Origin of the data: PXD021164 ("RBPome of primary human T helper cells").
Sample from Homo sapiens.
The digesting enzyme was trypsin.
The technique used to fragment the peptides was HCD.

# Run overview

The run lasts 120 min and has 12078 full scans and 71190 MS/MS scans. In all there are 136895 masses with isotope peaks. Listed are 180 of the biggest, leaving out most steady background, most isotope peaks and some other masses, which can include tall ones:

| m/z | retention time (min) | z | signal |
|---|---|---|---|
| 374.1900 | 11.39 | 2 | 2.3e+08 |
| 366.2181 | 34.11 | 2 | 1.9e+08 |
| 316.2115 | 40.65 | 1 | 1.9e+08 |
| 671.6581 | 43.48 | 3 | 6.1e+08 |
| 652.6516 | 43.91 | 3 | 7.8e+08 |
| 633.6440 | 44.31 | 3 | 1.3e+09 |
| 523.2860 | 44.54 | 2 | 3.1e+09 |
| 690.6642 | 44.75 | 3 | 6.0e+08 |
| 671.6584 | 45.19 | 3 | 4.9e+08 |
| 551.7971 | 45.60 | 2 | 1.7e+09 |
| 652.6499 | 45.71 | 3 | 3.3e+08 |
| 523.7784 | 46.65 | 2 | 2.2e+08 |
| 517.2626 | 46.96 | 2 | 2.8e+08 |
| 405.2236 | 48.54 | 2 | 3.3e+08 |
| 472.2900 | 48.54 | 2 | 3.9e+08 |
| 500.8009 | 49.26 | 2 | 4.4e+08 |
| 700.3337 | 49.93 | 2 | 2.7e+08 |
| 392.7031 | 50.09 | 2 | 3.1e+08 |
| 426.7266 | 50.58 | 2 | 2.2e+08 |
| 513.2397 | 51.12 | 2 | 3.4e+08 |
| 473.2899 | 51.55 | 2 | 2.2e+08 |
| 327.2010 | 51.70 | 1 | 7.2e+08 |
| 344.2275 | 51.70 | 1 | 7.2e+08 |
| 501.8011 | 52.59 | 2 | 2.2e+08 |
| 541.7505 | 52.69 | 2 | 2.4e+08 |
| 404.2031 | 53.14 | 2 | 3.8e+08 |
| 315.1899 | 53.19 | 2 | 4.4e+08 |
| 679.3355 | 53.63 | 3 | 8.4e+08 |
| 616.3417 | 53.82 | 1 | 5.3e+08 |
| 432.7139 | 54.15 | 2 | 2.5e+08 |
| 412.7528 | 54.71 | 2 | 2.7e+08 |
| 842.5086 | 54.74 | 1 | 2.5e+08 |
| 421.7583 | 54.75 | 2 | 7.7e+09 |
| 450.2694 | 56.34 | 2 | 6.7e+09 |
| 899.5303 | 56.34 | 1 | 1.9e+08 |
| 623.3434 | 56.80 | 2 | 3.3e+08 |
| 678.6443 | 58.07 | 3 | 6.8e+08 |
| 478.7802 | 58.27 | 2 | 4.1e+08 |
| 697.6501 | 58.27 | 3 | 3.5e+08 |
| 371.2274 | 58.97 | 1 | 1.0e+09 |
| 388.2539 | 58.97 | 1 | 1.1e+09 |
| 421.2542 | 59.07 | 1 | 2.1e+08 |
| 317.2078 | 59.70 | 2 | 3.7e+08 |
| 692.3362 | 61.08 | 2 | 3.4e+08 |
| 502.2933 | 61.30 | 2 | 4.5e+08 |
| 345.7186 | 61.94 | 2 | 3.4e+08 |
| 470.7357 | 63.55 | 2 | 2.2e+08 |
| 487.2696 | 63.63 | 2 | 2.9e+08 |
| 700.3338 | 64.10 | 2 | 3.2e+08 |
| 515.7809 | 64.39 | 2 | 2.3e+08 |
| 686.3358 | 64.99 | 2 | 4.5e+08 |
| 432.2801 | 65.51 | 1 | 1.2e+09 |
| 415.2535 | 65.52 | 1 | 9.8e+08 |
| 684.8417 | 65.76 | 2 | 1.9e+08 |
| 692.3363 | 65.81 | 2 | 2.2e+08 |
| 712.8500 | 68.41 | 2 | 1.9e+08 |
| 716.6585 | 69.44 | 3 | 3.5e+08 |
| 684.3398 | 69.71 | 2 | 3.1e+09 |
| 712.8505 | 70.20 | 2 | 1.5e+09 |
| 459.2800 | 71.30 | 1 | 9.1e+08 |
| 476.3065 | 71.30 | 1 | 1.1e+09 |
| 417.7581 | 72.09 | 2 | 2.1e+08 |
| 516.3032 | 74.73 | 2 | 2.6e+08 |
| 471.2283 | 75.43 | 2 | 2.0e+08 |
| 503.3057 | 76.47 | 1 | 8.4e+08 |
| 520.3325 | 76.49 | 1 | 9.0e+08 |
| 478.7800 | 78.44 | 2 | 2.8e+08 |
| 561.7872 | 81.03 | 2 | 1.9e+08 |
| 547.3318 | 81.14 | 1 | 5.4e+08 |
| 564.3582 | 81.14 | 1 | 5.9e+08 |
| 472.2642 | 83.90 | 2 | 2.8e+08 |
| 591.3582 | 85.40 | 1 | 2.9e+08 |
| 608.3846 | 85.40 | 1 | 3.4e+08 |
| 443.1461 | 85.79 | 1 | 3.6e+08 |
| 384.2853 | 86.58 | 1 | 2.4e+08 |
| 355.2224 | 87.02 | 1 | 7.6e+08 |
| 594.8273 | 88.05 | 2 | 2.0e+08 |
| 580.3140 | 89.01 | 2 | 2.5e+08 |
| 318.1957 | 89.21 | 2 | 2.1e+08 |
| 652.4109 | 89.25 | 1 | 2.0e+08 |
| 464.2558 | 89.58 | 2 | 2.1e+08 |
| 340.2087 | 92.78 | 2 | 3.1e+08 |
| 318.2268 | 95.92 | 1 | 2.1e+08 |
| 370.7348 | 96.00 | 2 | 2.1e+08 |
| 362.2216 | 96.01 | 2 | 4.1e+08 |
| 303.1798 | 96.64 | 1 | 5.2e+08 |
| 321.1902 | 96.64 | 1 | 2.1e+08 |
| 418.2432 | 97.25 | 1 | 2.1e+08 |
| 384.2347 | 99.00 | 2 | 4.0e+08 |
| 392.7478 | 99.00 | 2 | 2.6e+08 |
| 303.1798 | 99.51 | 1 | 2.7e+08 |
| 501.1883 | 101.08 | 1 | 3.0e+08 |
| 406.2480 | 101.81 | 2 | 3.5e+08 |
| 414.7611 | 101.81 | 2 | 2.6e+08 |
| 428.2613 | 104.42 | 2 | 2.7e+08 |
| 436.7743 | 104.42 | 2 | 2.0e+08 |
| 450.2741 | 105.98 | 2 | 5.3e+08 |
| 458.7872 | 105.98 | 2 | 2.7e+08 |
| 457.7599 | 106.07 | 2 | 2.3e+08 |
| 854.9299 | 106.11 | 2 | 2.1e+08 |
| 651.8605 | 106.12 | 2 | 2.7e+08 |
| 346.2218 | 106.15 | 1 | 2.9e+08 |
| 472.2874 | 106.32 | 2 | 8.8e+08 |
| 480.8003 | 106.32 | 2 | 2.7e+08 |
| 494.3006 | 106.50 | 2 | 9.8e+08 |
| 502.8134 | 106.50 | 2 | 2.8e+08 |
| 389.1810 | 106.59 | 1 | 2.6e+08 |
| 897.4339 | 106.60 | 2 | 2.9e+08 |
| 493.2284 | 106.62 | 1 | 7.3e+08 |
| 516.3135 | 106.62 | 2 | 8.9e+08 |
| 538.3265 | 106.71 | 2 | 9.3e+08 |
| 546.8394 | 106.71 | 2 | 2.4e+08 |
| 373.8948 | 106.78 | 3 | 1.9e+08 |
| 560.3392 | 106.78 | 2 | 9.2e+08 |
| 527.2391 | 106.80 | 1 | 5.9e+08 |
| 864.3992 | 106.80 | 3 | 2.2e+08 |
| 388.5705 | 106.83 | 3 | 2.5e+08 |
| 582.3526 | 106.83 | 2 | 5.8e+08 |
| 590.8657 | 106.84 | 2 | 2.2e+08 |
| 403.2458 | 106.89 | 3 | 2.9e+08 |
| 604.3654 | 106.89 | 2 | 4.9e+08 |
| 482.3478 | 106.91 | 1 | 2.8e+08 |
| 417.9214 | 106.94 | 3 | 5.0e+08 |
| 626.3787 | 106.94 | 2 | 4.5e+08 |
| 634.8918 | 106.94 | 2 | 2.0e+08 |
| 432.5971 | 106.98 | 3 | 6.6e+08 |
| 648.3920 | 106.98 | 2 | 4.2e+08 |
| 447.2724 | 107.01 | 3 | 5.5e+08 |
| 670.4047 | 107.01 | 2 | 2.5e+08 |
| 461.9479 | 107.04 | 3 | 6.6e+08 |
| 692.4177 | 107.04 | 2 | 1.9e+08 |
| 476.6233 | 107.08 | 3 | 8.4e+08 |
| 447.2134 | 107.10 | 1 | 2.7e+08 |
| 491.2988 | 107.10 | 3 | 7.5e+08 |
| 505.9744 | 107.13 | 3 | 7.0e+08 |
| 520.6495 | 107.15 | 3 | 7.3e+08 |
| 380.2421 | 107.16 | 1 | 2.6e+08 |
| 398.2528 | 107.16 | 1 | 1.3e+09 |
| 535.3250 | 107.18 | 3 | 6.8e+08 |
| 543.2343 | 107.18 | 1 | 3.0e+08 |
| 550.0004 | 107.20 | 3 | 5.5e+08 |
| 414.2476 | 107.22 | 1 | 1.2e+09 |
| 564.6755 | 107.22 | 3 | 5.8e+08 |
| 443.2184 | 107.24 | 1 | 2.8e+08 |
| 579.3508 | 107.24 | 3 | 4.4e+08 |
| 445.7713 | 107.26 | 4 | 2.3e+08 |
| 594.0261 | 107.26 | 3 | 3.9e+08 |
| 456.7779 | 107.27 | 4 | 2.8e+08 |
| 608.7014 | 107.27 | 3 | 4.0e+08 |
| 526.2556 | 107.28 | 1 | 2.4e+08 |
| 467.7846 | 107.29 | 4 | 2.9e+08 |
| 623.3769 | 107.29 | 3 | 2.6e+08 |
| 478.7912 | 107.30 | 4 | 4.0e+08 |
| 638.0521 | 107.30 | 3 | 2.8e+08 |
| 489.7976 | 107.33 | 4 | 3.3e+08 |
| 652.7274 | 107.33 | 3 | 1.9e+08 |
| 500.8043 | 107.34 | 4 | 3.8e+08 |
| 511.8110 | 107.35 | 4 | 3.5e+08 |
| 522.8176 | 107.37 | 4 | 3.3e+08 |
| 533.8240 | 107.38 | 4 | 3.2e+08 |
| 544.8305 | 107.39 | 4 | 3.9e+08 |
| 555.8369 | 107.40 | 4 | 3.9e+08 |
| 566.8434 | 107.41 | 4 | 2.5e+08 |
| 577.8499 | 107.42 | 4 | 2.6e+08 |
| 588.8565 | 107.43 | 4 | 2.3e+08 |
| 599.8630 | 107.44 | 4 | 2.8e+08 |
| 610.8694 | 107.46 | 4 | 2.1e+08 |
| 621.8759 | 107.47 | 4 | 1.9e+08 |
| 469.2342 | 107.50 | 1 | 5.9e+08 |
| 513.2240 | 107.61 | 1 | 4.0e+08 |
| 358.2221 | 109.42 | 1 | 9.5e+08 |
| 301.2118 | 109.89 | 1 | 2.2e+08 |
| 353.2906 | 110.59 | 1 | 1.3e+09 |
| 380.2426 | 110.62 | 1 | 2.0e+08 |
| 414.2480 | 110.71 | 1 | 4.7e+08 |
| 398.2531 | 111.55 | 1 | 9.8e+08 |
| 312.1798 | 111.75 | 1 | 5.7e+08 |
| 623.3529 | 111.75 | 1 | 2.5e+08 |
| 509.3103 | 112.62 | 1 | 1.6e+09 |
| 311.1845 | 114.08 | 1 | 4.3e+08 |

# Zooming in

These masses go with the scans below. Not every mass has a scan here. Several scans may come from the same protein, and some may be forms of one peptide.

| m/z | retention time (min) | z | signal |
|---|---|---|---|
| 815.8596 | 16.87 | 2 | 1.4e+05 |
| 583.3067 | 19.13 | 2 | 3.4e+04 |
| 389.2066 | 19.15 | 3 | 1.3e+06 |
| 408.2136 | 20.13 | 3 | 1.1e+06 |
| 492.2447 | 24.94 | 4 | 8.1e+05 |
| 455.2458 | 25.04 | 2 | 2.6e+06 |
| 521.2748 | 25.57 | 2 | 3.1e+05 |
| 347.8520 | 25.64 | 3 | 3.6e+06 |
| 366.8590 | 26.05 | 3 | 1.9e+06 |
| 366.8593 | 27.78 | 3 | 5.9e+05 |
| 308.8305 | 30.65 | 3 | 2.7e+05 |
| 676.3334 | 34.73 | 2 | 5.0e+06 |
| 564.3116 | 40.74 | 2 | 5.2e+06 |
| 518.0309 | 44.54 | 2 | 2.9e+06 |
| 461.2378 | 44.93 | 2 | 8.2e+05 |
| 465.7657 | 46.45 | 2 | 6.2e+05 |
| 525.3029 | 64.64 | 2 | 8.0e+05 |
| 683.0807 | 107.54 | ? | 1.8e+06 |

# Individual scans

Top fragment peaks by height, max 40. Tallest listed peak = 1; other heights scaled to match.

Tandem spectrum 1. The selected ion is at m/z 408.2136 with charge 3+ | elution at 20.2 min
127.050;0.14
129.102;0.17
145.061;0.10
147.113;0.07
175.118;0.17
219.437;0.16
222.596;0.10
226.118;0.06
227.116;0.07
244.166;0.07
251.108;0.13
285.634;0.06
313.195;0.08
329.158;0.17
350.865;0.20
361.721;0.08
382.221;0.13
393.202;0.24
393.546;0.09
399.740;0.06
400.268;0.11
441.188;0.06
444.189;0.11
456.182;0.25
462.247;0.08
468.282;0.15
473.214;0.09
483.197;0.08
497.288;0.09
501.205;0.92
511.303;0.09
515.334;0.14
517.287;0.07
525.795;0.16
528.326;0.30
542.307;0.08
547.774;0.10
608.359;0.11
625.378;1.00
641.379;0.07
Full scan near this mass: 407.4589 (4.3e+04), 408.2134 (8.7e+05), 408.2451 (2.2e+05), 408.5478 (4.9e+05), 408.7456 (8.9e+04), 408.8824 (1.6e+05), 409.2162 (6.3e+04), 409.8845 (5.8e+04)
Ions assigned: 147.113 [y1 +K], 244.166 [y2 +P], 400.268 [y3 +R], 528.326 [y4 +Q], 625.378 [y5 +P], 313.195 [y5 2+], 361.721 [y6 2+ +P], 468.282 [y8 2+ +RG], 525.795 [y9 2+ +D], 350.865 [y9 3+], 444.189 [b3 +[Carbamidomethyl]-DDR], 222.596 [b3 2+], 501.205 [b4 +G], 251.108 [b4 2+], 129.102 [y1-H2O], 511.303 [y4-NH3], 608.359 [y5-NH3], 517.287 [y9-NH3 2+], 483.197 [b4-H2O], 145.061 [a1], 473.214 [a4], 226.118 [int. PQ], 329.158 [int. DRG], 382.221 [int. PQR]
Putative IDs:
1. [Carbamidomethyl]-DDRGPPQRPK	85%
From: Eukaryotic translation initiation factor 4B (EIF4B, P23588)

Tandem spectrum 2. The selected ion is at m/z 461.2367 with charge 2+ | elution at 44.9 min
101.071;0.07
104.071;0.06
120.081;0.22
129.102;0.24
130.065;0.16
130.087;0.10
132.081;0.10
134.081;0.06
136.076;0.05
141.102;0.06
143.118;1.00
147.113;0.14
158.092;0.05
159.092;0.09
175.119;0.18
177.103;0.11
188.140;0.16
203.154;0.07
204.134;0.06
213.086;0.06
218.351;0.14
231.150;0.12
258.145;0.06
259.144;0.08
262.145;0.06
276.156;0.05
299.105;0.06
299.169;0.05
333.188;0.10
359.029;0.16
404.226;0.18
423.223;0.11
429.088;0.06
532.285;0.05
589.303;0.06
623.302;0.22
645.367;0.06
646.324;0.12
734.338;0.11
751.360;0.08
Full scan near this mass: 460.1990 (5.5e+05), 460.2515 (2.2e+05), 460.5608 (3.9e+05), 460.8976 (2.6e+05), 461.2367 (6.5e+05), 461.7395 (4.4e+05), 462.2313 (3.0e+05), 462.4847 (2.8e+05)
Ions assigned: 147.113 [y1 +K], 276.156 [y2 +E], 423.223 [y3 +F], 623.302 [y5 +AE], 751.360 [y6 +Q], 299.169 [b2 +[Carbamidomethyl]-IQ], 646.324 [b5 +AEF], 129.102 [y1-H2O], 130.087 [y1-NH3], 258.145 [y2-H2O], 734.338 [y6-NH3], 143.118 [a1], 101.071 [imm(Q)], 120.081 [imm(F)]
Putative IDs:
1. [Carbamidomethyl]-IQAEFEK	90%
From: Splicing factor 3A subunit 3 (SF3A3, Q12874)

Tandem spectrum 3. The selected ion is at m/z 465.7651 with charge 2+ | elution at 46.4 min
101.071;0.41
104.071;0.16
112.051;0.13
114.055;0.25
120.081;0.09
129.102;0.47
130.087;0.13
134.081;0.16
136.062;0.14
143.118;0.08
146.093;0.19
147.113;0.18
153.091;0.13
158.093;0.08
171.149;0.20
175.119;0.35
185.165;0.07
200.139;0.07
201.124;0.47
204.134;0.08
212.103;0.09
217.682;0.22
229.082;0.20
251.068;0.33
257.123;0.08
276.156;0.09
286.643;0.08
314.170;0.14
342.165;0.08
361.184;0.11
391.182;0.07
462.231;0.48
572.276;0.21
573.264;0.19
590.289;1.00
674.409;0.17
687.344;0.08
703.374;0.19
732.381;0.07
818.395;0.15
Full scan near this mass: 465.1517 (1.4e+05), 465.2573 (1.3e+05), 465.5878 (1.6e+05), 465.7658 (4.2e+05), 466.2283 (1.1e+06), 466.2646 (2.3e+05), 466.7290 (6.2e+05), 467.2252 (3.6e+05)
Ions assigned: 147.113 [y1 +K], 674.409 [y6], 257.123 [b2 +[Carbamidomethyl]-AQ], 129.102 [y1-H2O], 130.087 [y1-NH3], 101.071 [a1]
Putative IDs:
1. [Carbamidomethyl]-AQLETALK	30%
2. VVEIVDEK	15%
From: Helicase MOV-10 (MOV10, Q9HCE1) (or a close relative), if the peptide is right

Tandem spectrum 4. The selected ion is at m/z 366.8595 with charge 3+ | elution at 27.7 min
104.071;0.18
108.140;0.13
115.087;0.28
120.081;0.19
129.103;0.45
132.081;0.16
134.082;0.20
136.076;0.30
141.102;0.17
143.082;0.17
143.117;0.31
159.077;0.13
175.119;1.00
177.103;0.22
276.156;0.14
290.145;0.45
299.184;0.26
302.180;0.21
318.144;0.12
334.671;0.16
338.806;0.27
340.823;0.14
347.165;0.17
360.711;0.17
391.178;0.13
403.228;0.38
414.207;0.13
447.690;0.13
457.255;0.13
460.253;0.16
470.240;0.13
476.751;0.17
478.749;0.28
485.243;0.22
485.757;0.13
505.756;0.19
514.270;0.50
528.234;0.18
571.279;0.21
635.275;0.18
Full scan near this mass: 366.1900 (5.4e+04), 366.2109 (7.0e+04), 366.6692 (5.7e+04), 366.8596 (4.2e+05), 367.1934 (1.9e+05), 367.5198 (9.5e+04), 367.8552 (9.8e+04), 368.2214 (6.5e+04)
Ions assigned: 175.119 [y1 +R], 290.145 [y2 +D], 403.228 [y3 +I], 478.749 [y7 2+], 514.270 [y8 2+ +A], 143.082 [b2 +AA], 299.184 [b3 +R], 485.243 [b4 +E[Carbamidomethyl]], 470.240 [y7-NH3 2+], 505.756 [y8-NH3 2+], 115.087 [a2], 457.255 [a4], 414.207 [int. ARE[Carbamidomethyl]]
Putative IDs:
1. AARE[Carbamidomethyl]PNIDR	75%
2. AAREPNID[Carbamidomethyl]R	15%
From: Eukaryotic translation initiation factor 4B (EIF4B, P23588)

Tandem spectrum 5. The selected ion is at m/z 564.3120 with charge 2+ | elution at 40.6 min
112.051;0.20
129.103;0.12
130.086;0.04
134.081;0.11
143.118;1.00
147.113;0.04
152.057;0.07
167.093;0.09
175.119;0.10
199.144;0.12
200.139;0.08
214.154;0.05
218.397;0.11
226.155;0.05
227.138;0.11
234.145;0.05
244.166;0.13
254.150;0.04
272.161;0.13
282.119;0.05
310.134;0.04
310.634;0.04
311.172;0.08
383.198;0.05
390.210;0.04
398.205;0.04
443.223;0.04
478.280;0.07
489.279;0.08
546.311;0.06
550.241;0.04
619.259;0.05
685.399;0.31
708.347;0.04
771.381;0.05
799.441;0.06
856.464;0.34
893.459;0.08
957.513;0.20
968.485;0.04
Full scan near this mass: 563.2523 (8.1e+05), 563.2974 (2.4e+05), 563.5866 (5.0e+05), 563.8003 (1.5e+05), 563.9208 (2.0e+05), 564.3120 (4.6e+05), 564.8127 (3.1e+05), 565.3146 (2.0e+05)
Ions assigned: 175.119 [y1 +R], 390.210 [y3 +TN], 489.279 [y4 +V], 685.399 [y6 +PV], 799.441 [y7 +N], 856.464 [y8 +G], 957.513 [y9 +T], 272.161 [b2 +[Carbamidomethyl]-IT], 443.223 [b4 +GN], 254.150 [b2-H2O], 311.172 [b3-H2O], 143.118 [a1], 244.166 [a2], 199.144 [int. VV]
Putative IDs:
1. [Carbamidomethyl]-ITGNPVVTNR	85%
From: Helicase MOV-10 (MOV10, Q9HCE1)

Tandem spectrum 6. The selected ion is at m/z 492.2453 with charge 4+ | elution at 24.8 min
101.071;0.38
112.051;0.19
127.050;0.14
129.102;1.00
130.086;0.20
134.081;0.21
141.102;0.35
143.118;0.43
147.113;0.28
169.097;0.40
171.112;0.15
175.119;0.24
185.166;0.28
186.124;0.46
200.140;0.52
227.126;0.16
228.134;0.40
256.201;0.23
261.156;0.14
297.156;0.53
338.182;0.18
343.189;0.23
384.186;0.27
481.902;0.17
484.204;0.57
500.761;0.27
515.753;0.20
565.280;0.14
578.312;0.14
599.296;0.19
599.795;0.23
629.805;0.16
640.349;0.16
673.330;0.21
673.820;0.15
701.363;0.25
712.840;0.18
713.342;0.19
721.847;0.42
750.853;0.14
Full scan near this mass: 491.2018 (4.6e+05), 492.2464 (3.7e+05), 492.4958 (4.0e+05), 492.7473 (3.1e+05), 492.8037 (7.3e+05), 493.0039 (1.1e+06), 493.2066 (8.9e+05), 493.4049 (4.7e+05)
Ions assigned: 147.113 [y1 +K], 261.156 [y2 +N], 500.761 [y9 2+], 565.280 [y10 2+ +E], 629.805 [y11 2+ +E], 721.847 [y13 2+ +PS], 228.134 [b2 +[Carbamidomethyl]-VA], 130.086 [y1-NH3], 712.840 [y13-H2O 2+], 129.102 [a1], 200.140 [a2], 297.156 [int. PAQ], 384.186 [int. AQPS], 101.071 [imm(Q)], 713.342 [y13-H2O 2+ isotope]
Putative IDs:
1. [Carbamidomethyl]-VAPAQPSEEGPGRKDENK	30%
From: Eukaryotic translation initiation factor 4B (EIF4B, P23588), if the peptide is right

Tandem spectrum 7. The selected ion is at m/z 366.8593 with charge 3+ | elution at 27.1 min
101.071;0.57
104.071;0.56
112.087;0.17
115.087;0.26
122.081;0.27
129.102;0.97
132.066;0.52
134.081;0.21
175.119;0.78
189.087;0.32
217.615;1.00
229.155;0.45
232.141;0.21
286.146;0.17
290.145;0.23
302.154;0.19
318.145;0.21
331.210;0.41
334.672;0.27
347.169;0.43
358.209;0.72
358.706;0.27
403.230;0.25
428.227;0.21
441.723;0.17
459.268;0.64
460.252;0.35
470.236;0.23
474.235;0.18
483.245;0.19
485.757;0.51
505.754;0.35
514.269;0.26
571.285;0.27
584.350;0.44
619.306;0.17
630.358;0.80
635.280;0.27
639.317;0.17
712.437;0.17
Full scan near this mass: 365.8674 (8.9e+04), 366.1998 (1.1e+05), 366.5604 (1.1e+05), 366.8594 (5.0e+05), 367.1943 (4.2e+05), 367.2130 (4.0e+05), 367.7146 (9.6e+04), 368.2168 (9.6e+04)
Ions assigned: 175.119 [y1 +R], 347.169 [y2 +D[Carbamidomethyl]], 460.252 [y3 +I], 514.269 [y8 2+], 428.227 [b4], 639.317 [b6 +PN], 470.236 [y7-NH3 2+], 505.754 [y8-NH3 2+], 115.087 [a2], 112.087 [imm(R-NH3)]
Putative IDs:
1. AAREPNID[Carbamidomethyl]R	70%
From: Eukaryotic translation initiation factor 4B (EIF4B, P23588), if the peptide is right

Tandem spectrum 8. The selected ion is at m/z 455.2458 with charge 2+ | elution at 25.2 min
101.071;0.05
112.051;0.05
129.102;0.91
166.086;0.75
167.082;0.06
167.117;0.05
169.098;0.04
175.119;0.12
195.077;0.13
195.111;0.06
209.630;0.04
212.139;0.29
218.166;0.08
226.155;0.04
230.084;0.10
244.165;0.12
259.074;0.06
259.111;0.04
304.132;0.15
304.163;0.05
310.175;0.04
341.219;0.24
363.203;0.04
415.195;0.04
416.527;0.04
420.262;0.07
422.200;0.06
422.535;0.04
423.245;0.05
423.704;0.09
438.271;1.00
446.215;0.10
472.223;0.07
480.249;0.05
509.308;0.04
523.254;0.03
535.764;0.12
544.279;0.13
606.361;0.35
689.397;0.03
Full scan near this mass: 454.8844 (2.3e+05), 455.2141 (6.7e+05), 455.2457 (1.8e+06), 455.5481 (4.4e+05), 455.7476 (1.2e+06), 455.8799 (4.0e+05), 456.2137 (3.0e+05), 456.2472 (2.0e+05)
Ions assigned: 244.165 [y2 +PK], 341.219 [y3 +P], 438.271 [y4 +P], 509.308 [y5 +A], 606.361 [y6 +P], 304.132 [b2 +[Carbamidomethyl]-VM[Oxidation]], 472.223 [b4 +PA], 226.155 [y2-H2O], 420.262 [y4-H2O], 689.397 [y7-CH4SO], 129.102 [a1], 423.245 [precursor-CH4SO 2+], 167.117 [int. PP-CO], 169.098 [int. PA], 195.111 [int. PP], 363.203 [int. PAPP]
Putative IDs:
1. [Carbamidomethyl]-VM[Oxidation]PAPPPK	90%
From: Eukaryotic translation initiation factor 4B (EIF4B, P23588)

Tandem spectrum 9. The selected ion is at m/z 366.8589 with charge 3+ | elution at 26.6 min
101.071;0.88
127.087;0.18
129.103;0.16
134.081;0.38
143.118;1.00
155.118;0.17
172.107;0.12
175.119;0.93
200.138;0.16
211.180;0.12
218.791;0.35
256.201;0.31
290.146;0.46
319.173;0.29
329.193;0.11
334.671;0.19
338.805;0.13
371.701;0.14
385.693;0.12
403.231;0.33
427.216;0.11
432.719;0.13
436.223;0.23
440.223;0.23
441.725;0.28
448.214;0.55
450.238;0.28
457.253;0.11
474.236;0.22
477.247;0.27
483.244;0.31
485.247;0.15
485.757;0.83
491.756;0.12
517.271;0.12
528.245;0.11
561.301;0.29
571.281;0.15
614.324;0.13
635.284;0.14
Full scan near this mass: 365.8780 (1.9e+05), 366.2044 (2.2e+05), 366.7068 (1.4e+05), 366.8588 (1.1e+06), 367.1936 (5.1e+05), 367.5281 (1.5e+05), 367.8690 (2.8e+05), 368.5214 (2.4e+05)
Ions assigned: 175.119 [y1 +R], 290.146 [y2 +D], 403.231 [y3 +I], 517.271 [y4 +N], 614.324 [y5 +P], 450.238 [y7 2+ +RE], 485.757 [y8 2+ +A], 485.247 [b4], 441.725 [y7-NH3 2+], 477.247 [y8-NH3 2+], 101.071 [a1], 172.107 [a2], 457.253 [a4]
Putative IDs:
1. [Carbamidomethyl]-AAREPNIDR	85%
From: Eukaryotic translation initiation factor 4B (EIF4B, P23588)

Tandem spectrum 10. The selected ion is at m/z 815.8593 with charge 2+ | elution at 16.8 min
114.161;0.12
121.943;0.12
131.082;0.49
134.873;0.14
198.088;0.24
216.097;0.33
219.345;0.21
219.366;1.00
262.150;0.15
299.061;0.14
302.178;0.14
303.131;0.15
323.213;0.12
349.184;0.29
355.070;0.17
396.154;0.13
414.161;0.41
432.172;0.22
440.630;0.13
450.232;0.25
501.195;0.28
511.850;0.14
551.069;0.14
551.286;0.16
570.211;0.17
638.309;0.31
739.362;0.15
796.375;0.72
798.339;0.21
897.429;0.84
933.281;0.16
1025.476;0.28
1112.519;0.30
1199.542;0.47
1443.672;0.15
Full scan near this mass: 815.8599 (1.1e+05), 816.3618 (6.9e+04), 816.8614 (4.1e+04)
Ions assigned: 262.150 [y2 +SR], 349.184 [y3 +S], 450.232 [y4 +T], 551.286 [y5 +T], 638.309 [y6 +S], 739.362 [y7 +T], 796.375 [y8 +G], 897.429 [y9 +T], 1025.476 [y10 +Q], 1112.519 [y11 +S], 1199.542 [y12 +S], 216.097 [b2 +[Carbamidomethyl]-TG], 303.131 [b3 +S], 432.172 [b4 +E], 198.088 [b2-H2O], 414.161 [b4-H2O], 501.195 [b5-H2O], 131.082 [a1]
Putative IDs:
1. [Carbamidomethyl]-TGSESSQTGTSTTSSR	70%
From: Eukaryotic translation initiation factor 4B (EIF4B, P23588), if the peptide is right

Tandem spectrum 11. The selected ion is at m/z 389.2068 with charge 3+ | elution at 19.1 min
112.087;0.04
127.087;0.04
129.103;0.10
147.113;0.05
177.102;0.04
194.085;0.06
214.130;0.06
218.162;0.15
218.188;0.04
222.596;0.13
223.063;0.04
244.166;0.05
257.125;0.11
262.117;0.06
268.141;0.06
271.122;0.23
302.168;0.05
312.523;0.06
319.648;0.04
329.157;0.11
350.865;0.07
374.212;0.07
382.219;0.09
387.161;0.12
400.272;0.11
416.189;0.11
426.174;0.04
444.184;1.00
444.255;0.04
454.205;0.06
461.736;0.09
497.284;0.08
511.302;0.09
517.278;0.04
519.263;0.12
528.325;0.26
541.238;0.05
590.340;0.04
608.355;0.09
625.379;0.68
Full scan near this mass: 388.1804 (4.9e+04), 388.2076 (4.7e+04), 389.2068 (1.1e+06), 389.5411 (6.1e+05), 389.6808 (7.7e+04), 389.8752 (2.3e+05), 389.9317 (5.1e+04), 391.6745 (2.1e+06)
Against scan 1, the neutral mass is about 57.02 Da lighter. Recurring here: scan 1's y1, y2, y3, y4, y5 and y9 3+. Moved by the same mass, divided by the ion's charge: that scan's b3 to 387.161, b3 2+ to 194.085, b4 to 444.184, b4 2+ to 222.596.
Ions assigned: 147.113 [y1 +K], 244.166 [y2 +P], 400.272 [y3 +R], 528.325 [y4 +Q], 625.379 [y5 +P], 312.523 [y8 3+ +RGP], 350.865 [y9 3+ +D], 387.161 [b3 +DDR], 194.085 [b3 2+], 444.184 [b4 +G], 222.596 [b4 2+], 541.238 [b5 +P], 271.122 [b5 2+], 319.648 [b6 2+ +P], 129.103 [y1-H2O], 511.302 [y4-NH3], 608.355 [y5-NH3], 517.278 [y9-NH3 2+], 426.174 [b4-H2O], 262.117 [b5-H2O 2+], 416.189 [a4], 214.130 [int. RG], 329.157 [int. DRG], 382.219 [int. PQR], 112.087 [imm(R-NH3)]
Putative IDs:
1. DDRGPPQRPK	99%
From: Eukaryotic translation initiation factor 4B (EIF4B, P23588)

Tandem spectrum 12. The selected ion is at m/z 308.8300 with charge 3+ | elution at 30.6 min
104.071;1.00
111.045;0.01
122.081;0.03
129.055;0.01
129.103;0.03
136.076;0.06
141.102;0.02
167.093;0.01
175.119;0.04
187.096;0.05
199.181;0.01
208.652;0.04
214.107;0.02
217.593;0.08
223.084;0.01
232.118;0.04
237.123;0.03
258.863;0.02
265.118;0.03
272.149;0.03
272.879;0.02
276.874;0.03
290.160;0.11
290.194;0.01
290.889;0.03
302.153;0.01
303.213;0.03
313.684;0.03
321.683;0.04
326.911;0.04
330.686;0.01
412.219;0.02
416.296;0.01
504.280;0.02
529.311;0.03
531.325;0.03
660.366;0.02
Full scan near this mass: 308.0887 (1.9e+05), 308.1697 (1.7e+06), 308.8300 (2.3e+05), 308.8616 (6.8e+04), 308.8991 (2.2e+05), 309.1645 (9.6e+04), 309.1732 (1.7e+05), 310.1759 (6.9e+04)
Ions assigned: 175.119 [y1 +R], 303.213 [y2 +K], 416.296 [y3 +L], 208.652 [y3 2+], 531.325 [y4 +D], 660.366 [y5 +E], 330.686 [y5 2+], 412.219 [y6 2+ +Y], 265.118 [b2 +TY], 321.683 [y5-H2O 2+], 237.123 [a2], 136.076 [imm(Y)]
Putative IDs:
1. TYEDLKR	99%
From: Splicing factor 3A subunit 3 (SF3A3, Q12874)

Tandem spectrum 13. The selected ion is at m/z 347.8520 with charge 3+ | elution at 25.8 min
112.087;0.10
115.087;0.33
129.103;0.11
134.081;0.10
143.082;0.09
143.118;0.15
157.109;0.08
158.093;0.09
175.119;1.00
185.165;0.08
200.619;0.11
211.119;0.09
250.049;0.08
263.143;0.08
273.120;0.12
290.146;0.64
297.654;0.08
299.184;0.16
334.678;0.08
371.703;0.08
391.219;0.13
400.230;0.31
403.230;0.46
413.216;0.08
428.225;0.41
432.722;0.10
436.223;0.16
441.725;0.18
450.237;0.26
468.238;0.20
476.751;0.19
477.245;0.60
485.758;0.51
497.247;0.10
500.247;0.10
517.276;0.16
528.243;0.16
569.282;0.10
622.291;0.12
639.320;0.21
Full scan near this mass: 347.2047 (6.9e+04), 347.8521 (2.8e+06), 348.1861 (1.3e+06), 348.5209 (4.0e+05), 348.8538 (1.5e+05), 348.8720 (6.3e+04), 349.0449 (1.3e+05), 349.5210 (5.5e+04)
Compared with scan 9, the neutral mass is about 57.02 Da lighter. The peaks in common include scan 9's y1, y2, y3, y4, y7 2+ and y8 2+. Shifted by that mass: scan 9's b4 to 428.225.
Ions assigned: 175.119 [y1 +R], 290.146 [y2 +D], 403.230 [y3 +I], 517.276 [y4 +N], 450.237 [y7 2+ +REP], 485.758 [y8 2+ +A], 143.082 [b2 +AA], 299.184 [b3 +R], 428.225 [b4 +E], 263.143 [b5 2+ +P], 639.320 [b6 +N], 157.109 [y1-H2O], 158.093 [y1-NH3], 273.120 [y2-NH3], 500.247 [y4-NH3], 441.725 [y7-NH3 2+], 476.751 [y8-H2O 2+], 477.245 [y8-NH3 2+], 622.291 [b6-NH3], 115.087 [a2], 400.230 [a4], 497.247 [int. REPN], 112.087 [imm(R-NH3)]
Putative IDs:
1. AAREPNIDR	99%
From: Eukaryotic translation initiation factor 4B (EIF4B, P23588)

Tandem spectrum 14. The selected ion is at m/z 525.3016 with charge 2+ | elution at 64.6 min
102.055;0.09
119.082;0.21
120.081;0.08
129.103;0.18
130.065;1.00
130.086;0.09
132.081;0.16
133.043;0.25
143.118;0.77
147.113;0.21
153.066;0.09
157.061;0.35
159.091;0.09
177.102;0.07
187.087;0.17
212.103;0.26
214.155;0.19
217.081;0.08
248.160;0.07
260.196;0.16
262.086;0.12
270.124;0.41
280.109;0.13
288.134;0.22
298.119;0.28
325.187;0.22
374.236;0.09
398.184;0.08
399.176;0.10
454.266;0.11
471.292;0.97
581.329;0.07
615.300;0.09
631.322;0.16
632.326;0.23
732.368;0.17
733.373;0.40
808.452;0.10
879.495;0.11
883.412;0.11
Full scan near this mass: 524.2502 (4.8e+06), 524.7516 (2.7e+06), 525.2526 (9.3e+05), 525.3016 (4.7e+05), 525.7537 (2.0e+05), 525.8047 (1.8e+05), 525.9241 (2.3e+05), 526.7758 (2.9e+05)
Ions assigned: 147.113 [y1 +K], 248.160 [y2 +T], 581.329 [y5 +AYV], 808.452 [y7 +NL], 879.495 [y8 +A], 129.103 [y1-H2O], 130.086 [y1-NH3], 143.118 [a1], 214.155 [a2]
Putative IDs:
1. [Carbamidomethyl]-IANLAYVTK	75%
From: Helicase MOV-10 (MOV10, Q9HCE1), if the peptide is right

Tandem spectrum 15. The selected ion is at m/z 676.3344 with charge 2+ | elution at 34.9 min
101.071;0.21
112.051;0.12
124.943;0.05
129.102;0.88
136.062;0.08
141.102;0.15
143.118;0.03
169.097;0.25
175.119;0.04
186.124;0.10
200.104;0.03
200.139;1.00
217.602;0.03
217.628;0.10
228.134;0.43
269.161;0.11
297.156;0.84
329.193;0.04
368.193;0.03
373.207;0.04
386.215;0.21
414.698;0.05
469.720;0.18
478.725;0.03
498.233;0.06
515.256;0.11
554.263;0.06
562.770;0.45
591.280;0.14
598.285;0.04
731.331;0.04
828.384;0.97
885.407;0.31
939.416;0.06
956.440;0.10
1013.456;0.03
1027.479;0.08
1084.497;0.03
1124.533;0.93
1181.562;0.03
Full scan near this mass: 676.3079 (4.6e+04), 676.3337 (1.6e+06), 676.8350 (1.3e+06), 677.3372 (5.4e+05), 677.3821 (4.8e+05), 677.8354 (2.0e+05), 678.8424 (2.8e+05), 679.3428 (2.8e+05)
Ions assigned: none
Putative IDs: no confident match

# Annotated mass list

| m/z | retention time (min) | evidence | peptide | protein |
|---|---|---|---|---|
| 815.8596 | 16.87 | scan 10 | [Carbamidomethyl]-TGSESSQTGTSTTSSR (uncertain) | EIF4B, if the peptide is right |
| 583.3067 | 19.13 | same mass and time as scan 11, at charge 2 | DDRGPPQRPK | EIF4B |
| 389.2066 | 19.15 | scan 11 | DDRGPPQRPK | EIF4B |
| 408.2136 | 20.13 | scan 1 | [Carbamidomethyl]-DDRGPPQRPK | EIF4B |
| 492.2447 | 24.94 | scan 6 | [Carbamidomethyl]-VAPAQPSEEGPGRKDENK (only a guess) | EIF4B, if the peptide is right |
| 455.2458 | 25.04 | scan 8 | [Carbamidomethyl]-VM[Oxidation]PAPPPK | EIF4B |
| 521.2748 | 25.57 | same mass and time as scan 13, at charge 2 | AAREPNIDR | EIF4B |
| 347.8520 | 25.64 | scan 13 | AAREPNIDR | EIF4B |
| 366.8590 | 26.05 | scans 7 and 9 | [Carbamidomethyl]-AAREPNIDR | EIF4B |
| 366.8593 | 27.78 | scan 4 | AARE[Carbamidomethyl]PNIDR (site uncertain) | EIF4B |
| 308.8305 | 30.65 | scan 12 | TYEDLKR | SF3A3 |
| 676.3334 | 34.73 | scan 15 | unlabelled | - |
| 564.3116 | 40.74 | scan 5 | [Carbamidomethyl]-ITGNPVVTNR | MOV10 |
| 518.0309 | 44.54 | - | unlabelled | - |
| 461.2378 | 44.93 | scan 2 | [Carbamidomethyl]-IQAEFEK | SF3A3 |
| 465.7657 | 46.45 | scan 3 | [Carbamidomethyl]-AQLETALK (only a guess) | MOV10 (or a close relative), if the peptide is right |
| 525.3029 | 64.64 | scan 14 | [Carbamidomethyl]-IANLAYVTK (uncertain) | MOV10, if the peptide is right |
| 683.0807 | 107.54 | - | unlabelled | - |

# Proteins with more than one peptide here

- Scans 1, 4, 8, 9, 11 and 13: 3 peptides of Eukaryotic translation initiation factor 4B (EIF4B, P23588). These scans cover residues 79-87, 324-333 and 473-480 of its 611 residues. Scans 6, 7 and 10 may belong here too.
- Scans 2 and 12: 2 peptides of Splicing factor 3A subunit 3 (SF3A3, Q12874). These scans cover residues 213-219 and 491-497 of its 501 residues.